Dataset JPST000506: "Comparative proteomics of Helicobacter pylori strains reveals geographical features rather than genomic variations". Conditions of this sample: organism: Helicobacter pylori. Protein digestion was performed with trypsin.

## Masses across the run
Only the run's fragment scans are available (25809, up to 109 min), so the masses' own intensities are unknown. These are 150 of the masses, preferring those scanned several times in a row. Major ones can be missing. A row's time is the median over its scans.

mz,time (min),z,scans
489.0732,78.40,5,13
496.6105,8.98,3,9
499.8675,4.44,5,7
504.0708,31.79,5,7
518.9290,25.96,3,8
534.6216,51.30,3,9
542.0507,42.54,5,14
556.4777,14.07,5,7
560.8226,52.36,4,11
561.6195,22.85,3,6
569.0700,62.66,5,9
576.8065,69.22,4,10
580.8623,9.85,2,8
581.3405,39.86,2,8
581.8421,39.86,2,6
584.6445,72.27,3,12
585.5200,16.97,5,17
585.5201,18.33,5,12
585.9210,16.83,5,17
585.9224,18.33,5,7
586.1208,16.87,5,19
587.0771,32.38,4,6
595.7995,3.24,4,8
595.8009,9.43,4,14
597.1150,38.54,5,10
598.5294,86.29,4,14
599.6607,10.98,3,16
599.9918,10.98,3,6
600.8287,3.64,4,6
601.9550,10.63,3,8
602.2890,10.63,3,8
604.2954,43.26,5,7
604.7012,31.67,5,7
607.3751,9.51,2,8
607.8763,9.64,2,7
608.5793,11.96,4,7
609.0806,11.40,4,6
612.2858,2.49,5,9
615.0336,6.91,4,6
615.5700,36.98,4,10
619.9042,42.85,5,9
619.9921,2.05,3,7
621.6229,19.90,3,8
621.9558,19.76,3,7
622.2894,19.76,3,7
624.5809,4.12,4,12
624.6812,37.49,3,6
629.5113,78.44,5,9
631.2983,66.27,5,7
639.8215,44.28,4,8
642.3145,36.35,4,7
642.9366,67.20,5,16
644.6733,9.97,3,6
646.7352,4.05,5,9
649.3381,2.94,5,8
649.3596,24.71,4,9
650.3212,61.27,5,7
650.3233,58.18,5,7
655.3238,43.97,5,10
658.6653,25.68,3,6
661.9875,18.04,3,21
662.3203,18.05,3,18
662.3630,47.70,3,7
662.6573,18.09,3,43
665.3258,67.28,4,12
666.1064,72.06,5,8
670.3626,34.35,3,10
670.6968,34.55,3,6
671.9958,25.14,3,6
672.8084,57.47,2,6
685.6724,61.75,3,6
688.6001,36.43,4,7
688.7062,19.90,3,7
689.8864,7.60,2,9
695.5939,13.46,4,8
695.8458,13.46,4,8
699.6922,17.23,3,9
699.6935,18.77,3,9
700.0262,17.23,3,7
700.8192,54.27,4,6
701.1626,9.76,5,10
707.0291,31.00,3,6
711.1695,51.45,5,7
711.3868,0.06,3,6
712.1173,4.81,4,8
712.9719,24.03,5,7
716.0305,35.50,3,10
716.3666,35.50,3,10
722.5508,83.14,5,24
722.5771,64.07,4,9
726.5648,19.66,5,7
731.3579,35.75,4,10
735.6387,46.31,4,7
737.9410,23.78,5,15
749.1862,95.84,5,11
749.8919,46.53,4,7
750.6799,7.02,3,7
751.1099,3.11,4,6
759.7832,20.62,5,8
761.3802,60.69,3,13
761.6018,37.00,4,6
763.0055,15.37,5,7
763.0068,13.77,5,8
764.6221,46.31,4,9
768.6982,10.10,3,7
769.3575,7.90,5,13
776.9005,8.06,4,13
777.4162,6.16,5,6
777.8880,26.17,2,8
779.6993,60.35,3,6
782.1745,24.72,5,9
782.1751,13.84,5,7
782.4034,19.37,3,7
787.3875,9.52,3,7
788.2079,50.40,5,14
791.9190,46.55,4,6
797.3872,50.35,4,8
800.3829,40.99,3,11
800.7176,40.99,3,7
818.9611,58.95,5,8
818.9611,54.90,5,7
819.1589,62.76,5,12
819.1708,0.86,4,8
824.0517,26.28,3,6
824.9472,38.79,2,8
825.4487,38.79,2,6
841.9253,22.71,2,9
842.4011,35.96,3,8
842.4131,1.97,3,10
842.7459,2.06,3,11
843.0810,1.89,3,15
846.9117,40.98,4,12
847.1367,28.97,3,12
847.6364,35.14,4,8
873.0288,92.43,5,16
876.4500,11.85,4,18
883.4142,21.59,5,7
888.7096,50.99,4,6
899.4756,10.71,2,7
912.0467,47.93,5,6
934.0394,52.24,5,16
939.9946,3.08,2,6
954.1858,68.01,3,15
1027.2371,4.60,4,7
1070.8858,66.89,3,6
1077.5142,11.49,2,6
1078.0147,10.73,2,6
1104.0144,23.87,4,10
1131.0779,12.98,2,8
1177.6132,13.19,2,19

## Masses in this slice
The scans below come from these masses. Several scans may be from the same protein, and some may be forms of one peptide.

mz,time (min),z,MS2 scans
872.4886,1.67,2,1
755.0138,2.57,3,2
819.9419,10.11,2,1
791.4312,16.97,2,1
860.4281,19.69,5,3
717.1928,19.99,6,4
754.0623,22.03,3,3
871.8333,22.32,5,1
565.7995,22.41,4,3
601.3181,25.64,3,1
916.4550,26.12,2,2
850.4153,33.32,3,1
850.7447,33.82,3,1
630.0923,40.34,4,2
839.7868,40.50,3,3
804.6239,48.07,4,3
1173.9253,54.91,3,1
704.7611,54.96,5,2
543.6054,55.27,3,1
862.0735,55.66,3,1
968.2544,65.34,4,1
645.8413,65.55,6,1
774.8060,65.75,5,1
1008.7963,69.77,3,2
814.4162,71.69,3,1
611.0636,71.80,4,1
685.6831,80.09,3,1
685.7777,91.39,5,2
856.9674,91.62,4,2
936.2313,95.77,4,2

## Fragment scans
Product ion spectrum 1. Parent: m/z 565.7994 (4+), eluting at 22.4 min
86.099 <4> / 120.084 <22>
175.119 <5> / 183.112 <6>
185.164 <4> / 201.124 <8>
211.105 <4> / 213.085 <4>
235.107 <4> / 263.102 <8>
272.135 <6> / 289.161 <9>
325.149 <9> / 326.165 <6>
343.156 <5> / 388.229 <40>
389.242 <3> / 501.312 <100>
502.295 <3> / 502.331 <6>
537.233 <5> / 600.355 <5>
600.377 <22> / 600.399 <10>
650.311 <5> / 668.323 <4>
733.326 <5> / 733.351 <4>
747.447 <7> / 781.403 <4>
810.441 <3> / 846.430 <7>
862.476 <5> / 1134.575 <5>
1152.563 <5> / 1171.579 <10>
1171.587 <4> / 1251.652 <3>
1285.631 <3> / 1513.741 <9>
Hits: {"EVNPDIIKNEVFDFVIVNR": 0.99}
Assigned peaks: 175.119 y1+, 289.161 y2+, 388.229 y3+, 501.312 y4+, 600.377 y5+, 747.447 y6+, 862.476 y7+, 343.156 b3+, 668.323 b6+, 781.403 b7+, 1251.652 b11+, 1513.741 b13+, 272.135 y2-NH3+, 211.105 b2-H2O+, 325.149 b3-H2O+, 537.233 b5-H2O+, 650.311 b6-H2O+, 1134.575 b10-H2O+, 201.124 a2+, 213.085 int(PD), 235.107 int(FD-CO), 263.102 int(FD)

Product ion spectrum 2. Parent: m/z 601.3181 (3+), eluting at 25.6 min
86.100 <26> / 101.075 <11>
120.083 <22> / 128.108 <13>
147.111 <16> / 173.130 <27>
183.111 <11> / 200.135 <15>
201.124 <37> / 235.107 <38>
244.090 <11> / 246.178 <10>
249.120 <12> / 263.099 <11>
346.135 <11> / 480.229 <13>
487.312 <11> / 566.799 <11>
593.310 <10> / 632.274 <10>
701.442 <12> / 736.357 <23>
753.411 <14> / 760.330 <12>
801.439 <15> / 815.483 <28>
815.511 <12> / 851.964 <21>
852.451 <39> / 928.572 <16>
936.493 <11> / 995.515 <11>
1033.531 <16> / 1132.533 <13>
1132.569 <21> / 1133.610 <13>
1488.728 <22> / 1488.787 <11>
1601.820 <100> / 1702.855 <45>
Hits: {"VTLDQIHEIMQTFVK": 0.99}
Assigned peaks: 147.111 y1+, 246.178 y2+, 753.411 y6+, 995.515 y8+, 1132.569 y9+, 566.799 y9++, 1488.728 y12+, 1601.820 y13+, 1702.855 y14+, 201.124 b2+, 936.493 b8+, 736.357 y6-NH3+, 183.111 b2-H2O+, 173.130 a2+, 244.090 int(DQ), 249.120 int(TF), 120.083 immonium F

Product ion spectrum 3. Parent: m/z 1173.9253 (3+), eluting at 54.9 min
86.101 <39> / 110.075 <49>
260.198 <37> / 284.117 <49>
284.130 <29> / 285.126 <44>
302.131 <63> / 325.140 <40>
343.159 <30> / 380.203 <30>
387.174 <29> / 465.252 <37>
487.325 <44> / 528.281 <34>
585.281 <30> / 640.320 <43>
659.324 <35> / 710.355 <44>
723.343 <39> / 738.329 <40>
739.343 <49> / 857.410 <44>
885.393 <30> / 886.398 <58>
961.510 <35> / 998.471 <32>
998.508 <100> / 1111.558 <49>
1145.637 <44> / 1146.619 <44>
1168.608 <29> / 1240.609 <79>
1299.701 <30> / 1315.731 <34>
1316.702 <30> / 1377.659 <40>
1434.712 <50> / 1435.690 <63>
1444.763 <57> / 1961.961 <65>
Hits: {"DSVALDHFLIEHGINSVDIEGIGKNDLMNLLK": 0.90}
Assigned peaks: 260.198 y2+, 487.325 y4+, 1145.637 y10+, 1315.731 y12+, 1444.763 y13+, 302.131 b3+, 738.329 b7+, 885.393 b8+, 998.508 b9+, 1111.558 b10+, 1240.609 b11+, 1377.659 b12+, 1434.712 b13+, 284.117 b3-H2O+, 857.410 a8+, 343.159 int(NDL)

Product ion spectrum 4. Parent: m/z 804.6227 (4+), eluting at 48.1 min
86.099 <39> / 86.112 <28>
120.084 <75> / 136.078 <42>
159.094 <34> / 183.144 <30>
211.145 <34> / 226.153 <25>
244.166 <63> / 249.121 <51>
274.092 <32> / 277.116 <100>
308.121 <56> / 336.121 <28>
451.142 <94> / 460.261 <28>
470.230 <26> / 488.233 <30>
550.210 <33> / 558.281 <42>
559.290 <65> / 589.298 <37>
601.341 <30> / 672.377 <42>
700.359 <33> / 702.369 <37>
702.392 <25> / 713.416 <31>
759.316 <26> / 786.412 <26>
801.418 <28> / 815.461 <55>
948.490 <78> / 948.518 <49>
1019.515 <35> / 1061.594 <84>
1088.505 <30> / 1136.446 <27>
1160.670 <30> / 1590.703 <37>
Hits: none found

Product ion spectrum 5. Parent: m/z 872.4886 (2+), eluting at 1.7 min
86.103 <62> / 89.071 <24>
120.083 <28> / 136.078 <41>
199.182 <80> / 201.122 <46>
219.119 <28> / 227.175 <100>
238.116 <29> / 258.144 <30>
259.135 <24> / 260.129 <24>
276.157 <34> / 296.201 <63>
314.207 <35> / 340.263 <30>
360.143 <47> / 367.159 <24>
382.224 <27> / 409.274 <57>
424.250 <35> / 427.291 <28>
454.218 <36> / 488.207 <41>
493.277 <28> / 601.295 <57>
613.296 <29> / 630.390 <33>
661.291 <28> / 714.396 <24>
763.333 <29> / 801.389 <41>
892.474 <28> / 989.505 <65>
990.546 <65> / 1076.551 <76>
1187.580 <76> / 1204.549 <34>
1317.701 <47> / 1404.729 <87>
Hits: {"ILLSLQSPFN(deam)QLIEK": 0.90}
Assigned peaks: 276.157 y2+, 630.390 y5+, 892.474 y7+, 1076.551 y9+, 1317.701 y11+, 1404.729 y12+, 227.175 b2+, 340.263 b3+, 427.291 b4+, 258.144 y2-H2O+, 1187.580 y10-NH3+, 409.274 b4-H2O+, 199.182 a2+, 201.122 int(LS), 314.207 int(LLS), 601.295 int(PFN(deam)QL), 120.083 immonium F

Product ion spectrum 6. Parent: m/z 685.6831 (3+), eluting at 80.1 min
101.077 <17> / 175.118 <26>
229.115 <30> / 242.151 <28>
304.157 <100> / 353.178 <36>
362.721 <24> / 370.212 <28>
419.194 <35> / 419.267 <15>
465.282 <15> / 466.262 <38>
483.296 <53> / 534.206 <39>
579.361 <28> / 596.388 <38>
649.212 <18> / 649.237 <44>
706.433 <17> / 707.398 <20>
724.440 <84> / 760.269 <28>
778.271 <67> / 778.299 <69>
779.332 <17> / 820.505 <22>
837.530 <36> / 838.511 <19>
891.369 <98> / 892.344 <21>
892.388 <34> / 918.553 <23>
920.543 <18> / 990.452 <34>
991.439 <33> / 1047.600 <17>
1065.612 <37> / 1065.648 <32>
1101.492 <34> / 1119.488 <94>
Hits: {"QLQLIQLVEVLEDDDER": 0.99}
Assigned peaks: 175.118 y1+, 304.157 y2+, 419.194 y3+, 534.206 y4+, 649.237 y5+, 778.271 y6+, 891.369 y7+, 990.452 y8+, 1119.488 y9+, 242.151 b2+, 370.212 b3+, 483.296 b4+, 596.388 b5+, 724.440 b6+, 837.530 b7+, 1065.648 b9+, 760.269 y6-H2O+, 1101.492 y9-H2O+, 353.178 b3-NH3+, 465.282 b4-H2O+, 466.262 b4-NH3+, 579.361 b5-NH3+, 706.433 b6-H2O+, 707.398 b6-NH3+, 820.505 b7-NH3+, 1047.600 b9-H2O+

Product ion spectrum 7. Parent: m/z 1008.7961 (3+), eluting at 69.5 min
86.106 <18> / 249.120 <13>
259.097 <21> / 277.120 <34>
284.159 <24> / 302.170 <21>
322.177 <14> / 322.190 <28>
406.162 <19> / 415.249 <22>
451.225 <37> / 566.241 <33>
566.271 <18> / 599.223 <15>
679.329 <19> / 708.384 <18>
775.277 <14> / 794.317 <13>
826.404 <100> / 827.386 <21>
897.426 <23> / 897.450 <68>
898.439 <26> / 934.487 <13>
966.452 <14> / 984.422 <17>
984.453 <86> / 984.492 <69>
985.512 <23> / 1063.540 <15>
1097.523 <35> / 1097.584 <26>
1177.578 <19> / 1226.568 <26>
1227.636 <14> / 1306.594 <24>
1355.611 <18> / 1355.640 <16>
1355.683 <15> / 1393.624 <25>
Hits: {"STIIVGHPEENESEFEELSAFLDEFR": 0.99}
Assigned peaks: 322.190 y2+, 451.225 y3+, 679.329 y5+, 826.404 y6+, 897.450 y7+, 984.492 y8+, 1097.584 y9+, 1355.640 y11+, 302.170 b3+, 415.249 b4+, 934.487 b9+, 1063.540 b10+, 1177.578 b11+, 1306.594 b12+, 1393.624 b13+, 966.452 y8-H2O+, 284.159 b3-H2O+, 406.162 int(EFE), 599.223 int(PEENE)

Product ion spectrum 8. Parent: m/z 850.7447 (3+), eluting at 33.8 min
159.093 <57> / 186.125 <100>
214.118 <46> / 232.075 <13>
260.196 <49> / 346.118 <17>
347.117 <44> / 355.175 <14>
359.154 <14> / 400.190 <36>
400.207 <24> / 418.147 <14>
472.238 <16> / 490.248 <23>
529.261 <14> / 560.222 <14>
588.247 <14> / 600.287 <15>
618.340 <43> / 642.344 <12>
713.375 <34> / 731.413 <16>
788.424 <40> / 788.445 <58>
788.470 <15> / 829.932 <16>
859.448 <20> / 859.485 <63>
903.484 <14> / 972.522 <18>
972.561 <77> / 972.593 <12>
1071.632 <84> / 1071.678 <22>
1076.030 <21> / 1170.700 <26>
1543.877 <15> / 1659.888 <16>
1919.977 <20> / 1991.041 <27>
Hits: {"NVWC(cam)ANFN(deam)GGMQVVLAGIKDDLK": 0.85, "NVWC(cam)ANFNGGMQ(deam)VVLAGIKDDLK": 0.05}
Assigned peaks (first sequence): 260.196 y2+, 490.248 y4+, 618.340 y5+, 731.413 y6+, 788.445 y7+, 859.485 y8+, 972.561 y9+, 1071.632 y10+, 1170.700 y11+, 1543.877 y15+, 829.932 y16++, 903.484 y17++, 1919.977 y18+, 1991.041 y19+, 1076.030 y20++, 214.118 b2+, 400.190 b3+, 560.222 b4+, 472.238 y4-H2O+, 186.125 a2+, 232.075 int(C(cam)A), 346.118 int(C(cam)AN), 347.117 int(WC(cam)), 359.154 int(KDD), 159.093 immonium W

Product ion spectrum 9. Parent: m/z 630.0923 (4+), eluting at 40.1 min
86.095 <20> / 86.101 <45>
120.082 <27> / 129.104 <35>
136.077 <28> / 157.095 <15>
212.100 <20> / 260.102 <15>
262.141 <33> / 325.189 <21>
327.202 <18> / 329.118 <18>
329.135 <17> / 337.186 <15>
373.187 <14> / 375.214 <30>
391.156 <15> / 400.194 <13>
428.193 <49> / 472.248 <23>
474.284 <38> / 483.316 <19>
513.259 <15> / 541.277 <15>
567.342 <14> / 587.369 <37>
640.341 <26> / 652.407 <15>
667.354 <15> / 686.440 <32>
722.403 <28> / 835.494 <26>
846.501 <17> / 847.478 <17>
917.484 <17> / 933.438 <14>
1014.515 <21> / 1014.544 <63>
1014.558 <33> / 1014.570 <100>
Hits: {"GVIGLAPNLFYGTSIPAC(cam)VIVLDK": 0.90}
Assigned peaks: 262.141 y2+, 375.214 y3+, 474.284 y4+, 587.369 y5+, 686.440 y6+, 1014.570 y9+, 157.095 b2+, 327.202 b4+, 722.403 b8+, 835.494 b9+, 129.104 a2+, 373.187 int(C(cam)VI), 428.193 int(PAC(cam)V), 472.248 int(PNLF), 541.277 int(PAC(cam)VI), 640.341 int(PAC(cam)VIV), 86.095 immonium L/I, 120.082 immonium F, 136.077 immonium Y

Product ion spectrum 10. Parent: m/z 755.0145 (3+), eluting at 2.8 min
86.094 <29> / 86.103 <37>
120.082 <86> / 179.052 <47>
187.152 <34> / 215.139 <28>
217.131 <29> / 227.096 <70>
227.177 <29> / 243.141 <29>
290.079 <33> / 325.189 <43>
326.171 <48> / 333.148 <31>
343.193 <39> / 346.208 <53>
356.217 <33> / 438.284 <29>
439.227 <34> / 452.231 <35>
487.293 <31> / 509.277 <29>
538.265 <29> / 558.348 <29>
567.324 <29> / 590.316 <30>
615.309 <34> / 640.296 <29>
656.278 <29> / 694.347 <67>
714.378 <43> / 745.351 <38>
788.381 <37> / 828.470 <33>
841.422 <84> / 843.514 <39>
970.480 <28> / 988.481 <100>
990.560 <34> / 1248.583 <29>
Hits: {"TLQAMNELDMGAFFNAYAQK": 0.90}
Assigned peaks: 346.208 y3+, 509.277 y4+, 694.347 y6+, 841.422 y7+, 988.481 y8+, 215.139 b2+, 343.193 b3+, 325.189 b3-H2O+, 326.171 b3-NH3+, 86.094 immonium L/I, 120.082 immonium F

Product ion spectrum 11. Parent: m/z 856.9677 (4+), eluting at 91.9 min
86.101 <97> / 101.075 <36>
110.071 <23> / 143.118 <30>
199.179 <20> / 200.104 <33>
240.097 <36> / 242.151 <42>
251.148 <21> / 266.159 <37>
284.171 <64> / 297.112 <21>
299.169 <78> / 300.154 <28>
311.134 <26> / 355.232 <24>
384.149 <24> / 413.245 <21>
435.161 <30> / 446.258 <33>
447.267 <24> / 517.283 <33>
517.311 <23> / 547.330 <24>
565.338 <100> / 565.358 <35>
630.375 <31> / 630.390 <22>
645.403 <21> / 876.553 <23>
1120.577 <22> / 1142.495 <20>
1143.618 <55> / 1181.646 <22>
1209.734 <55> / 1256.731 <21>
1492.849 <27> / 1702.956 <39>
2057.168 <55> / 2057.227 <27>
Hits: {"GIQAQETDLGELIIQLINEHPVHIVVPAIHK": 0.60, "something else": 0.40}
Assigned peaks: 284.171 y2+, 565.338 y5+, 876.553 y8+, 1209.734 y11+, 1702.956 y15+, 2057.227 y18+, 299.169 b3+, 266.159 y2-H2O+, 143.118 a2+, 300.154 int(LGE), 355.232 int(IIQ), 447.267 int(PVHI), 645.403 int(PVHIVV), 110.071 immonium H

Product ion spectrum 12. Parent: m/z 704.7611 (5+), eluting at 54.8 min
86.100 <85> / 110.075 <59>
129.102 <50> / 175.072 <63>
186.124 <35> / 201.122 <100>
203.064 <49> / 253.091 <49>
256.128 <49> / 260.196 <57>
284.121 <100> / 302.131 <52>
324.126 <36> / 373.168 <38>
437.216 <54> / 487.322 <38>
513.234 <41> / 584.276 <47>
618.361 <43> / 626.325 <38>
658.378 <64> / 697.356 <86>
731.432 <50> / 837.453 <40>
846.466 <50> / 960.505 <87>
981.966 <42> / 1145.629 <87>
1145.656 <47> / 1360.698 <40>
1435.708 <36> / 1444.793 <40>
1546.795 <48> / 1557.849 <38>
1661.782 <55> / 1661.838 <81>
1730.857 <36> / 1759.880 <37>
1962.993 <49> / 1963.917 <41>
The same neutral mass as scan 3, at another charge and at about the same time. Shared peaks include that scan's b3+, y2+, y4+, y10+ and y13+.
Hits: {"DSVALDHFLIEHGINSVDIEGIGKNDLMNLLK": 0.90}
Assigned peaks: 260.196 y2+, 487.322 y4+, 618.361 y5+, 731.432 y6+, 846.466 y7+, 960.505 y8+, 1145.629 y10+, 658.378 y12++, 1444.793 y13+, 1557.849 y14+, 203.064 b2+, 302.131 b3+, 373.168 b4+, 1661.838 b15+, 1962.993 b18+, 981.966 b18++, 129.102 y1-H2O+, 284.121 b3-H2O+, 1730.857 b16-H2O+, 175.072 a2+, 186.124 int(GK), 253.091 int(DH), 324.126 int(EHG)

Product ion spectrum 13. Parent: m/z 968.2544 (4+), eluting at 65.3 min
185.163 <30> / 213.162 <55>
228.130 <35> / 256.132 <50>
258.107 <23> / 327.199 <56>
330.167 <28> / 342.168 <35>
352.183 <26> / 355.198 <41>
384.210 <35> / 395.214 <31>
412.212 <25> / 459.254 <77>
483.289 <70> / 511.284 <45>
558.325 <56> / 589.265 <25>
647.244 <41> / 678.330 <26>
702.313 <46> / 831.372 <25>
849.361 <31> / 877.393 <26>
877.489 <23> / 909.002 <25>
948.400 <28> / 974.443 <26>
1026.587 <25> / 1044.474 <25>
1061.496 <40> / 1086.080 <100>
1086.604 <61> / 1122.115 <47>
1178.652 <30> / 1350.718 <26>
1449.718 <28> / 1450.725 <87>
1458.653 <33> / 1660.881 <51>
Hits: {"LVESFDDAAILNNLLAPSAVGVPITC(cam)YQNIITGPRK": 0.90}
Assigned peaks: 558.325 y5+, 1026.587 y9+, 1450.725 y12+, 1660.881 y14+, 909.002 y16++, 1086.080 y20++, 213.162 b2+, 877.393 b8+, 1061.496 b10+, 185.163 a2+, 258.107 int(DAA), 327.199 int(AVGV), 355.198 int(PSAV), 511.284 int(PSAVGV)

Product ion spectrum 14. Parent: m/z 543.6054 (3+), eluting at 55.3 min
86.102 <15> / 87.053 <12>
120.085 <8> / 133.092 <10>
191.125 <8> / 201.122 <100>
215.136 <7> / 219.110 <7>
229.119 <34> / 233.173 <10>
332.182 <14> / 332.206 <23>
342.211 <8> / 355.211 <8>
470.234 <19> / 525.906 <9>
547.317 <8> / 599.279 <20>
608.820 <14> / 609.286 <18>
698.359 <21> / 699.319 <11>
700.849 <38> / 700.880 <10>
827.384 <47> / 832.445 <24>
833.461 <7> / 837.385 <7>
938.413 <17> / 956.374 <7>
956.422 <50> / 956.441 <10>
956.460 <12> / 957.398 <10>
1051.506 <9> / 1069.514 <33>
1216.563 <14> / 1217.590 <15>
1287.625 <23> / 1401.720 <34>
Hits: {"DILAFLEEVEN(deam)HAK": 0.99}
Assigned peaks: 355.211 y3+, 470.234 y4+, 599.279 y5+, 698.359 y6+, 827.384 y7+, 956.441 y8+, 1069.514 y9+, 1216.563 y10+, 1287.625 y11+, 700.849 y12++, 229.119 b2+, 938.413 y8-H2O+, 1051.506 y9-H2O+, 201.122 a2+

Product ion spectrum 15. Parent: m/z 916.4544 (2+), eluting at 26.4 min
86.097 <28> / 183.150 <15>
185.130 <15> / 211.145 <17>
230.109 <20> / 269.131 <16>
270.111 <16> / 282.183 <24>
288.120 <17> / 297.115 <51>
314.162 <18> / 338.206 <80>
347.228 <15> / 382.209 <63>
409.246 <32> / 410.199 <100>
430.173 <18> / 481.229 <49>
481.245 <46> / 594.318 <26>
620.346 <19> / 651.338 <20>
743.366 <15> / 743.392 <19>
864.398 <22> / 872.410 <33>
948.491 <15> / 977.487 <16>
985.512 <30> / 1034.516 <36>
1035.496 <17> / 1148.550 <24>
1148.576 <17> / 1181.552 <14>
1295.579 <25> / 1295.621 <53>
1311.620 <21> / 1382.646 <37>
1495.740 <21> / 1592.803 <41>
Hits: {"(pyro)-QILAQGGFGLDEAMASIK": 0.99}
Assigned peaks: 347.228 y3+, 620.346 y6+, 864.398 y8+, 977.487 y9+, 1034.516 y10+, 1295.621 y13+, 338.206 b3+, 409.246 b4+, 594.318 b6+, 651.338 b7+, 86.097 immonium L/I

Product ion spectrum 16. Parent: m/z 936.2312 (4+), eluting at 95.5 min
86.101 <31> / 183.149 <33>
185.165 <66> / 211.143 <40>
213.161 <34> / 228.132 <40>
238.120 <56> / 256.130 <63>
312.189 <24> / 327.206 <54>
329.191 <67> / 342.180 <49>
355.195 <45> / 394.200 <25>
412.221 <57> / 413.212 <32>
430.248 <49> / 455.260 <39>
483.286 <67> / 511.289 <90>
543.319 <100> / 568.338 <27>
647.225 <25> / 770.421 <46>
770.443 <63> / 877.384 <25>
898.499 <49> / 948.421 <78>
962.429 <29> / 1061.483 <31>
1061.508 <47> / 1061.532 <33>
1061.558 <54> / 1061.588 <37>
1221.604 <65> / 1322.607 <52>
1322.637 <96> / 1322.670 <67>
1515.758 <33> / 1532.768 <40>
Compared with scan 13, the neutral mass is about 128.09 Da lighter. Recurring here: scan 13's b2+, b8+ and b10+. Shifted by that mass: scan 13's y9+ to 898.499 (y8+ here), y12+ to 1322.637 (y11+ here), y14+ to 1532.768 (y13+ here).
Hits: {"LVESFDDAAILNNLLAPSAVGVPITC(cam)YQNIITGPR": 0.90}
Assigned peaks: 329.191 y3+, 543.319 y5+, 770.443 y7+, 898.499 y8+, 1061.558 y9+, 1221.604 y10+, 1322.637 y11+, 1532.768 y13+, 213.161 b2+, 877.384 b8+, 948.421 b9+, 1061.508 b10+, 1515.758 b14+, 412.221 y4-H2O+, 413.212 y4-NH3+, 185.165 a2+, 183.149 int(PI-CO), 211.143 int(PI), 228.132 int(LN), 312.189 int(PIT), 355.195 int(PSAV), 455.260 int(ILNN)

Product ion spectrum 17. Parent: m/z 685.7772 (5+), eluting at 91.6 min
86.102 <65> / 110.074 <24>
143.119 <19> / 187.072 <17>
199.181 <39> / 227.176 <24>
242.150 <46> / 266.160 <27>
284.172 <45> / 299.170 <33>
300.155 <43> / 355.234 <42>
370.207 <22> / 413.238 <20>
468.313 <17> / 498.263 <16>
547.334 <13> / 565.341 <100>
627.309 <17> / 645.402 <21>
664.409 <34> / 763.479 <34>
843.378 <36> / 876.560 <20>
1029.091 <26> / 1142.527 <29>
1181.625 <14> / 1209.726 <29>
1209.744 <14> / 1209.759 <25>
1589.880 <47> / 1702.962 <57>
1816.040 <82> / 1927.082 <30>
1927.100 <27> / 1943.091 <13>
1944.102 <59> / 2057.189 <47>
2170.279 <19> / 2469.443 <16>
Hits: {"GIQAQETDLGELIIQLINEHPVHIVVPAIHK": 0.99}
Assigned peaks: 284.172 y2+, 565.341 y5+, 664.409 y6+, 763.479 y7+, 876.560 y8+, 1209.744 y11+, 1589.880 y14+, 1702.962 y15+, 1816.040 y16+, 1944.102 y17+, 2057.189 y18+, 1029.091 y18++, 2170.279 y19+, 2469.443 y22+, 299.170 b3+, 370.207 b4+, 498.263 b5+, 627.309 b6+, 843.378 b8+, 1142.527 b11+, 266.160 y2-H2O+, 1927.100 y17-NH3+, 143.119 a2+, 199.181 int(LI-CO), 227.176 int(LI), 242.150 int(IQ), 300.155 int(LGE), 355.234 int(IIQ), 413.238 int(LGEL), 468.313 int(LIIQ), 645.402 int(PVHIVV)

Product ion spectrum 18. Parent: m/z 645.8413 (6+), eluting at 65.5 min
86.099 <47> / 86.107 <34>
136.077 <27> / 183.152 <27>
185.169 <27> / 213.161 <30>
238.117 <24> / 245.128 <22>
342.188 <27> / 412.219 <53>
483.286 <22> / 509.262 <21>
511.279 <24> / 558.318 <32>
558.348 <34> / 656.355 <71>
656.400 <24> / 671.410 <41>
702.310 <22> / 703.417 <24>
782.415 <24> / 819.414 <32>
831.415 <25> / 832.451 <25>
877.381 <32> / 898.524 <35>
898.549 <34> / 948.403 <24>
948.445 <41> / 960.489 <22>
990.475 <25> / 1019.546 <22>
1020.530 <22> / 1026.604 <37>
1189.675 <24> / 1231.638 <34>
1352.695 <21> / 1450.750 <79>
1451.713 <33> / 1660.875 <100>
Same neutral mass as scan 13, in a different charge state and at about the same time. Shared peaks include scan 13's b2+, b8+, y9+, y12+ and y14+.
Hits: {"LVESFDDAAILNNLLAPSAVGVPITC(cam)YQNIITGPRK": 0.90}
Assigned peaks: 671.410 y6+, 898.549 y8+, 1026.604 y9+, 1189.675 y10+, 1450.750 y12+, 782.415 y13++, 1660.875 y14+, 213.161 b2+, 877.381 b8+, 948.445 b9+, 412.219 int(PSAVG), 136.077 immonium Y

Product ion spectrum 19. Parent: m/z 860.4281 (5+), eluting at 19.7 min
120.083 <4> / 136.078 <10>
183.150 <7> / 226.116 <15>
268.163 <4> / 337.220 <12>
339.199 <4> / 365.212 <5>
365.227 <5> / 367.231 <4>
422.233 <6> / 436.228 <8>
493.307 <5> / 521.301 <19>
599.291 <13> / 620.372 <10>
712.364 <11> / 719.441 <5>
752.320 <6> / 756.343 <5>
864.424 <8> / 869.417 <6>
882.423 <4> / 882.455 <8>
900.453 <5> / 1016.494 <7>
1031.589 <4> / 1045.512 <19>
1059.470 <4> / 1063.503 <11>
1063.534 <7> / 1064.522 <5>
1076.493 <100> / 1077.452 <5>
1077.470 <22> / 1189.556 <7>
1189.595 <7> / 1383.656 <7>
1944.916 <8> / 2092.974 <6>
Hits: {"IGGHAYLSTYPGPIGVVVSPQLFGLNNYGHIPNLC(cam)SLC(cam)GR": 0.90}
Assigned peaks: 752.320 y6+, 1076.493 y9+, 1189.595 y10+, 1383.656 y12+, 1944.916 y17+, 436.228 b5+, 599.291 b6+, 712.364 b7+, 900.453 b9+, 1063.534 b10+, 1059.470 y9-NH3+, 882.455 b9-H2O+, 1045.512 b10-H2O+, 226.116 int(PQ), 268.163 int(GPI), 339.199 int(PQL), 367.231 int(PIGV), 120.083 immonium F, 136.078 immonium Y

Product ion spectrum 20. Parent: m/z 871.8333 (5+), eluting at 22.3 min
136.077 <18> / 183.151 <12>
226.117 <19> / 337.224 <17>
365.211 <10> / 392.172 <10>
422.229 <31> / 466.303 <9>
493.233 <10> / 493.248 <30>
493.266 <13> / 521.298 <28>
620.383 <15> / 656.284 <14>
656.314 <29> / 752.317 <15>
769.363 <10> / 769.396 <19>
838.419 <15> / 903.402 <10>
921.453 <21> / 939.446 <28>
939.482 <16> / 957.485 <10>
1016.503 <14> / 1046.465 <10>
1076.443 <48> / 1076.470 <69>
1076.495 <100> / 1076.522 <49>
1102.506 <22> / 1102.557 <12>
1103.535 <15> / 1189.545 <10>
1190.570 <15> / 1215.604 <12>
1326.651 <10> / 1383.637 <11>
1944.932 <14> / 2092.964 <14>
Hits: {"(cam)-IGGHAYLSTYPGPIGVVVSPQLFGLNNYGHIPNLC(cam)SLC(cam)GR": 0.20, "IGGH(cam)AYLSTYPGPIGVVVSPQLFGLNNYGHIPNLC(cam)SLC(cam)GR": 0.15, "something else": 0.65}
Assigned peaks (first sequence): 392.172 y3+, 752.317 y6+, 1076.495 y9+, 1326.651 y11+, 1383.637 y12+, 1944.932 y17+, 1215.604 y21++, 493.248 b5+, 656.314 b6+, 769.396 b7+, 957.485 b9+, 838.419 b8-H2O+, 939.482 b9-H2O+, 466.303 int(PIGVV), 136.077 immonium Y

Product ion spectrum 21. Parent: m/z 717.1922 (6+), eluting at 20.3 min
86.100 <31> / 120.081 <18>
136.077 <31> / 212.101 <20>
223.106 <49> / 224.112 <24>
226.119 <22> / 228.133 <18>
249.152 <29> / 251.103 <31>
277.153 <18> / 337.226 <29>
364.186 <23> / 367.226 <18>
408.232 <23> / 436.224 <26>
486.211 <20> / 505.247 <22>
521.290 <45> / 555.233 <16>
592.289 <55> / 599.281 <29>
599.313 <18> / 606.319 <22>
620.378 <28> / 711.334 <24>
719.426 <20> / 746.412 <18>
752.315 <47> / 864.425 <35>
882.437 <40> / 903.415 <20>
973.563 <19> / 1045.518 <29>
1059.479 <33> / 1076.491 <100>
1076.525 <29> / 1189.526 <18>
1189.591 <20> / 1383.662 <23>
The same neutral mass as scan 19, in a different charge state. Recurring here: scan 19's b5+, y6+, y9+, y10+ and y12+.
Hits: {"IGGHAYLSTYPGPIGVVVSPQLFGLNNYGHIPNLC(cam)SLC(cam)GR": 0.60, "something else": 0.40}
Assigned peaks: 505.247 y4+, 592.289 y5+, 752.315 y6+, 1076.491 y9+, 1189.591 y10+, 1383.662 y12+, 228.133 b3+, 436.224 b5+, 1059.479 y9-NH3+, 882.437 b9-H2O+, 1045.518 b10-H2O+, 408.232 a5+, 212.101 int(PN), 226.119 int(PQ), 277.153 int(YL), 364.186 int(YLS), 120.081 immonium F, 136.077 immonium Y

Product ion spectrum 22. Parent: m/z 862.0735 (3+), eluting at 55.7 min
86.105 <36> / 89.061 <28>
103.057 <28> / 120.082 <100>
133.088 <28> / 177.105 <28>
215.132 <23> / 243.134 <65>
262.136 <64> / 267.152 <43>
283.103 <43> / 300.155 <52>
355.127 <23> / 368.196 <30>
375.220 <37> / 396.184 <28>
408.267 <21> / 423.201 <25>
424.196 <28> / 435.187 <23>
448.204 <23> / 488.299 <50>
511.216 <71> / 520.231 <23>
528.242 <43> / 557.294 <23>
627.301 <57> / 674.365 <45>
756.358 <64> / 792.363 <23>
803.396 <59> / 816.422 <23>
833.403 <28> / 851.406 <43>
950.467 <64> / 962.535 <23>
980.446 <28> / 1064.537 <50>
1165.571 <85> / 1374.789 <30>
Hits: {"QGNLNVELEFFQTNFEGEIIDK": 0.90}
Assigned peaks: 262.136 y2+, 375.220 y3+, 488.299 y4+, 674.365 y6+, 803.396 y7+, 950.467 y8+, 1064.537 y9+, 1165.571 y10+, 283.103 b3-NH3+, 396.184 b4-NH3+, 851.406 b8-NH3+, 980.446 b9-NH3+, 423.201 int(FFQ), 120.082 immonium F

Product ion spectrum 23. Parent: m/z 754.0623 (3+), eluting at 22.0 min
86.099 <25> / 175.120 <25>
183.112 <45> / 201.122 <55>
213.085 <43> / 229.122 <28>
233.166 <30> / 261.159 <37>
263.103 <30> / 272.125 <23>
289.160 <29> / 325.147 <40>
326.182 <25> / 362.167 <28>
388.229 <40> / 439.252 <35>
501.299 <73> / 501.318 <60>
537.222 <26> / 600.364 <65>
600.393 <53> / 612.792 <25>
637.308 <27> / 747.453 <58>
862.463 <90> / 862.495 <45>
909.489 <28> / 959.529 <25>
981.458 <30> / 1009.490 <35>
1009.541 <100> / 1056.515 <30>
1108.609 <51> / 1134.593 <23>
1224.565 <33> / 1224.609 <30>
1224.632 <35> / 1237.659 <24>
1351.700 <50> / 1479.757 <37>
Same neutral mass as scan 1, at another charge and at about the same time. Recurring here: scan 1's y1+, y2+, y3+, y4+, y6+ and y7+.
Hits: {"EVNPDIIKNEVFDFVIVNR": 0.99}
Assigned peaks: 175.120 y1+, 289.160 y2+, 388.229 y3+, 501.318 y4+, 600.393 y5+, 747.453 y6+, 862.463 y7+, 1009.541 y8+, 1108.609 y9+, 1237.659 y10+, 1351.700 y11+, 959.529 y16++, 229.122 b2+, 909.489 b8+, 325.147 b3-H2O+, 537.222 b5-H2O+, 1134.593 b10-H2O+, 201.122 a2+, 213.085 int(PD), 263.103 int(FD), 439.252 int(PDII), 86.099 immonium L/I

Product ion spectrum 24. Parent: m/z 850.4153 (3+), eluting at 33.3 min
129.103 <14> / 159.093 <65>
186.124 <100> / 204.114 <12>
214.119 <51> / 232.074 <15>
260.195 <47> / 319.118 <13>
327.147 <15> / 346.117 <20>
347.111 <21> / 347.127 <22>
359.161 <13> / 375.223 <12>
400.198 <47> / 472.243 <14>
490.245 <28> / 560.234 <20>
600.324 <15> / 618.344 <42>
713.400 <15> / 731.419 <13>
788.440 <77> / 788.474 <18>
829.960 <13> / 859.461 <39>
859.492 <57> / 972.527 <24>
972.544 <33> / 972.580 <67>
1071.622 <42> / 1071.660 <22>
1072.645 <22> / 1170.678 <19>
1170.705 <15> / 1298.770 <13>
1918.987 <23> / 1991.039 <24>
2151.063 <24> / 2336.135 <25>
Relative to scan 8, this peptide measures about 0.99 Da lighter. The peaks in common include that scan's y4+, y5+, y6+, y7+, y8+, y9+, y10+ and y11+. Shifted by that mass: scan 8's y18+ to 1918.987.
Hits: {"NVWC(cam)ANFNGGMQVVLAGIKDDLK": 0.99}
Assigned peaks: 260.195 y2+, 375.223 y3+, 490.245 y4+, 618.344 y5+, 731.419 y6+, 788.440 y7+, 859.492 y8+, 972.580 y9+, 1071.622 y10+, 1170.705 y11+, 1298.770 y12+, 1918.987 y18+, 2336.135 y21+, 214.119 b2+, 400.198 b3+, 560.234 b4+, 129.103 y1-H2O+, 472.243 y4-H2O+, 600.324 y5-H2O+, 186.124 a2+, 232.074 int(C(cam)A), 346.117 int(C(cam)AN), 159.093 immonium W

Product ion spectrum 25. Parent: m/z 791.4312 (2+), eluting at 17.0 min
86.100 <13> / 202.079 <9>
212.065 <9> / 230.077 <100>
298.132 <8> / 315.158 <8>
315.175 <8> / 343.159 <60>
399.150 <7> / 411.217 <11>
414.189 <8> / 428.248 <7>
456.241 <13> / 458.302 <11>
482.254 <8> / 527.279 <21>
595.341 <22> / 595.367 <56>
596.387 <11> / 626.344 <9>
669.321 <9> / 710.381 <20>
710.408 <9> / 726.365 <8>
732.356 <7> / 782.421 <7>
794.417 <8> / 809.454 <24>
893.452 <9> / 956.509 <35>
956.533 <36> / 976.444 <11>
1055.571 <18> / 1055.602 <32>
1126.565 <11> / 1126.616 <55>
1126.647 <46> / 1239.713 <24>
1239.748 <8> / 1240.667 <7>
Hits: {"DNLIAVFVDHGLLR": 0.99}
Assigned peaks: 458.302 y4+, 595.367 y5+, 710.381 y6+, 809.454 y7+, 956.533 y8+, 1055.602 y9+, 1126.647 y10+, 1239.713 y11+, 230.077 b2+, 343.159 b3+, 456.241 b4+, 527.279 b5+, 626.344 b6+, 212.065 b2-H2O+, 202.079 a2+, 315.158 a3+, 428.248 a4+, 782.421 parent-H2O++

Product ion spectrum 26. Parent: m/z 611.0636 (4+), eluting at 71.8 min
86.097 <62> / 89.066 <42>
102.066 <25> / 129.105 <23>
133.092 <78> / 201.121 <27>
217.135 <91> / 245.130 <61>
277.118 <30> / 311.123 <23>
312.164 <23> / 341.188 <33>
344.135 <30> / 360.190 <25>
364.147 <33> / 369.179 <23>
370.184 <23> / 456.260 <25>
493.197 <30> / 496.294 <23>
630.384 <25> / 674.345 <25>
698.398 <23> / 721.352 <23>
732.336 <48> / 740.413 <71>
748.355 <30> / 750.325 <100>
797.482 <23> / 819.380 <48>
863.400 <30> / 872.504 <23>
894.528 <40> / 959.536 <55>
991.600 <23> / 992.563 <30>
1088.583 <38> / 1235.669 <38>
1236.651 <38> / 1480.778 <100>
Hits: {"ESGIYAEIVPFFESIENIQKK": 0.90}
Assigned peaks: 630.384 y5+, 872.504 y7+, 959.536 y8+, 1088.583 y9+, 1235.669 y10+, 750.325 b7+, 863.400 b8+, 369.179 b4-H2O+, 364.147 int(YAE), 86.097 immonium L/I

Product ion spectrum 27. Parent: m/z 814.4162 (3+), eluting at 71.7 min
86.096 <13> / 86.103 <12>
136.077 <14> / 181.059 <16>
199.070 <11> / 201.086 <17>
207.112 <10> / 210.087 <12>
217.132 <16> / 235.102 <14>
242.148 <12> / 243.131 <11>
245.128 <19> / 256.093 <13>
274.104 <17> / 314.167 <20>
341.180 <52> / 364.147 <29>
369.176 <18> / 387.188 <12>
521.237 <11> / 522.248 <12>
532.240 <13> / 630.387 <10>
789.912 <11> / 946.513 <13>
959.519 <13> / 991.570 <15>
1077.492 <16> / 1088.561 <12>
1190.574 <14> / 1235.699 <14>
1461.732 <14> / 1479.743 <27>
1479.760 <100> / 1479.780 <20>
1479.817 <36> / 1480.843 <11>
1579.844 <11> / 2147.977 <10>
Hits: {"ESGIYAEIVPFFESIENIQKK": 0.90}
Assigned peaks: 1479.780 y12+, 946.513 y16++, 274.104 b3+, 387.188 b4+, 199.070 b2-H2O+, 256.093 b3-H2O+, 369.176 b4-H2O+, 532.240 b5-H2O+, 521.237 int(PFFE), 86.096 immonium L/I, 136.077 immonium Y

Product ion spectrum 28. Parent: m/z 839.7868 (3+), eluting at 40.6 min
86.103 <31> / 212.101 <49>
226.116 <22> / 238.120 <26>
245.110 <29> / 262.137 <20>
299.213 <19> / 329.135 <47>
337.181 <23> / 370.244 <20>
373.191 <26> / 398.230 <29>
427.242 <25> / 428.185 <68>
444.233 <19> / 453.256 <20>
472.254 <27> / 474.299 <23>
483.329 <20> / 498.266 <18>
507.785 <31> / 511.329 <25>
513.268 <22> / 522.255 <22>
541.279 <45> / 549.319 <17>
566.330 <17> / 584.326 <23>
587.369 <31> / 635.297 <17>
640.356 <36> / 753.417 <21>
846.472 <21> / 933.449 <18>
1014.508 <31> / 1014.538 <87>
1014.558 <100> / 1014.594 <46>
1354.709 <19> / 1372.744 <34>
The same neutral mass as scan 9, in a different charge state. Shared peaks include scan 9's y2+, y5+ and y9+.
Hits: {"GVIGLAPNLFYGTSIPAC(cam)VIVLDK": 0.90}
Assigned peaks: 262.137 y2+, 474.299 y4+, 587.369 y5+, 846.472 y7+, 1014.558 y9+, 507.785 y9++, 1372.744 y13+, 511.329 b6+, 245.110 y2-NH3+, 483.329 a6+, 373.191 int(C(cam)VI), 472.254 int(PNLF), 541.279 int(PAC(cam)VI)

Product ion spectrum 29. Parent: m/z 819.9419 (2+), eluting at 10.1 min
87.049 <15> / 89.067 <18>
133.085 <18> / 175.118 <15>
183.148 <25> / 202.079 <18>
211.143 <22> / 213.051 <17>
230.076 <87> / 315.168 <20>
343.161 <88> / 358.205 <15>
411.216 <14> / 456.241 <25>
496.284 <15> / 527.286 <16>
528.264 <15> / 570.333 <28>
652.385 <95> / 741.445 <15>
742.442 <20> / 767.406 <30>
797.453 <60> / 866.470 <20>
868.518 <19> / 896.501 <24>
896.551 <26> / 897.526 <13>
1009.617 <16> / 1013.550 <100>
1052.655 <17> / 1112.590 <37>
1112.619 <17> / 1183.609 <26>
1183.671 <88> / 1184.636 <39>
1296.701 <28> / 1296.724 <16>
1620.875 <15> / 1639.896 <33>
Compared with scan 25, the neutral mass is about 57.02 Da heavier. Recurring here: scan 25's b2+, b3+, b4+ and b5+. Shifted by that mass: scan 25's y5+ to 652.385, y6+ to 767.406, y7+ to 866.470, y8+ to 1013.550, y9+ to 1112.619.
Hits: {"DNLIAVFVDH(cam)GLLR": 0.70, "something else": 0.30}
Assigned peaks: 175.118 y1+, 652.385 y5+, 767.406 y6+, 866.470 y7+, 1013.550 y8+, 1112.619 y9+, 1183.671 y10+, 1296.724 y11+, 230.076 b2+, 343.161 b3+, 456.241 b4+, 527.286 b5+, 213.051 b2-NH3+, 202.079 a2+, 315.168 a3+

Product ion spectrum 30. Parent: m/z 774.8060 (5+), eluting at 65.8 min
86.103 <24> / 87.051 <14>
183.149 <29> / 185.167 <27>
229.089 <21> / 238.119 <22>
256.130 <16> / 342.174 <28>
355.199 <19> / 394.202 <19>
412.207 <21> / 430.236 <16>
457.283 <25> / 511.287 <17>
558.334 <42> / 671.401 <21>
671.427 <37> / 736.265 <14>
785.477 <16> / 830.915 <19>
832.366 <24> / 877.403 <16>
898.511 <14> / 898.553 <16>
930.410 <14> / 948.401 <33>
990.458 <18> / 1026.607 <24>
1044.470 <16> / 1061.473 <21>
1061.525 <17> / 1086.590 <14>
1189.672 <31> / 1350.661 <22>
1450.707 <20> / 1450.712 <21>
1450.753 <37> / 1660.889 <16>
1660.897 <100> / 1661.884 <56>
The same neutral mass as scan 13, in a different charge state and at about the same time. Recurring here: that scan's b8+, y5+, y9+, y12+ and y14+.
Hits: {"LVESFDDAAILNNLLAPSAVGVPITC(cam)YQNIITGPRK": 0.90}
Assigned peaks: 457.283 y4+, 558.334 y5+, 671.427 y6+, 898.553 y8+, 1026.607 y9+, 1189.672 y10+, 1450.753 y12+, 1660.889 y14+, 877.403 b8+, 1061.525 b10+, 930.410 b9-H2O+, 185.167 a2+, 238.119 int(APS-H2O), 256.130 int(APS), 355.199 int(PSAV), 511.287 int(PSAVGV)

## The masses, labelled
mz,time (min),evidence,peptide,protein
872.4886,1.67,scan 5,ILLSLQSPFN(deam)QLIEK,ureF
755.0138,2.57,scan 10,TLQAMNELDMGAFFNAYAQK,a variant or close relative of ureF
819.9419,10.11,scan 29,DNLIAVFVDH(cam)GLLR (uncertain),"guaA, if the peptide is right"
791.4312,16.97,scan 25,DNLIAVFVDHGLLR,guaA
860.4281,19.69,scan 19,IGGHAYLSTYPGPIGVVVSPQLFGLNNYGHIPNLC(cam)SLC(cam)GR,Iron-sulfur cluster-binding protein (A0A438W3E0)
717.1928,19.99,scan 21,IGGHAYLSTYPGPIGVVVSPQLFGLNNYGHIPNLC(cam)SLC(cam)GR (uncertain),"Iron-sulfur cluster-binding protein (A0A438W3E0), if the peptide is right"
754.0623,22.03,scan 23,EVNPDIIKNEVFDFVIVNR,a variant or close relative of Sodium:calcium antiporter (A0AB36S3T6)
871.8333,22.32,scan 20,(cam)-IGGHAYLSTYPGPIGVVVSPQLFGLNNYGHIPNLC(cam)SLC(cam)GR (only a guess),"Iron-sulfur cluster-binding protein (A0A438W3E0), if the peptide is right"
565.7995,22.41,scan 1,EVNPDIIKNEVFDFVIVNR,a variant or close relative of Sodium:calcium antiporter (A0AB36S3T6)
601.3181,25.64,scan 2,VTLDQIHEIMQTFVK,aroQ
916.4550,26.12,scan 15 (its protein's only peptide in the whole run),(pyro)-QILAQGGFGLDEAMASIK,Gfo/Idh/MocA family oxidoreductase (A0AAW9KD44) (rests on one peptide)
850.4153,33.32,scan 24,NVWC(cam)ANFNGGMQVVLAGIKDDLK,Malonyl CoA-acyl carrier protein transacylase (A0ABD4B7J0)
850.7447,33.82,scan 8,NVWC(cam)ANFN(deam)GGMQVVLAGIKDDLK (site uncertain),Malonyl CoA-acyl carrier protein transacylase (A0ABD4B7J0)
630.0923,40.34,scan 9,GVIGLAPNLFYGTSIPAC(cam)VIVLDK,site-specific DNA-methyltransferase (adenine-specific) (A0A4Y4XBI6)
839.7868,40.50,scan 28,GVIGLAPNLFYGTSIPAC(cam)VIVLDK,site-specific DNA-methyltransferase (adenine-specific) (A0A4Y4XBI6)
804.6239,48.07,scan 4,unassigned,-
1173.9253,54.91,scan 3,DSVALDHFLIEHGINSVDIEGIGKNDLMNLLK,gyrB
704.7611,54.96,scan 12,DSVALDHFLIEHGINSVDIEGIGKNDLMNLLK,gyrB
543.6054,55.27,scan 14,DILAFLEEVEN(deam)HAK,gyrB
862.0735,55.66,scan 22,QGNLNVELEFFQTNFEGEIIDK,a variant or close relative of aroQ
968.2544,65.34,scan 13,LVESFDDAAILNNLLAPSAVGVPITC(cam)YQNIITGPRK,Iron-sulfur cluster-binding protein (A0A438W3E0)
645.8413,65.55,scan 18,LVESFDDAAILNNLLAPSAVGVPITC(cam)YQNIITGPRK,Iron-sulfur cluster-binding protein (A0A438W3E0)
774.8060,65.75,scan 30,LVESFDDAAILNNLLAPSAVGVPITC(cam)YQNIITGPRK,Iron-sulfur cluster-binding protein (A0A438W3E0)
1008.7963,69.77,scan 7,STIIVGHPEENESEFEELSAFLDEFR,rimO
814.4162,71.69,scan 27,ESGIYAEIVPFFESIENIQKK,guaA
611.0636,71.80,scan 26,ESGIYAEIVPFFESIENIQKK,guaA
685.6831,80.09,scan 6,QLQLIQLVEVLEDDDER,nusA
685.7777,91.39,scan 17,GIQAQETDLGELIIQLINEHPVHIVVPAIHK,Iron-sulfur cluster-binding protein (A0A438W3E0)
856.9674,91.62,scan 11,GIQAQETDLGELIIQLINEHPVHIVVPAIHK (uncertain),"Iron-sulfur cluster-binding protein (A0A438W3E0), if the peptide is right"
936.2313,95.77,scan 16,LVESFDDAAILNNLLAPSAVGVPITC(cam)YQNIITGPR,Iron-sulfur cluster-binding protein (A0A438W3E0)

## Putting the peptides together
- Scans 2 and 22: 2 peptides of 3-dehydroquinate dehydratase (aroQ, A0A086RT26) or of its close relatives.
- Scans 3, 12 and 14: 2 peptides of DNA gyrase subunit B (gyrB, P55992). These scans cover residues 545-576 and 687-700 of its 773 residues.
- Scans 5 and 10: 2 peptides of Urease accessory protein UreF (ureF, Q09065) or of its close relatives.
- Scans 13, 16, 17, 18, 19 and 30: 4 peptides of Iron-sulfur cluster-binding protein (DD776_01115, A0A438W3E0). These scans cover residues 131-161, 245-280 and 330-369 of its 481 residues. Scans 11, 20 and 21 may belong here too.
- Scans 25, 26 and 27: 2 peptides of GMP synthase [glutamine-hydrolyzing] (guaA, A0A7K1P1P9). These scans cover residues 21-41 and 235-248 of its 508 residues. Scan 29 may belong here too.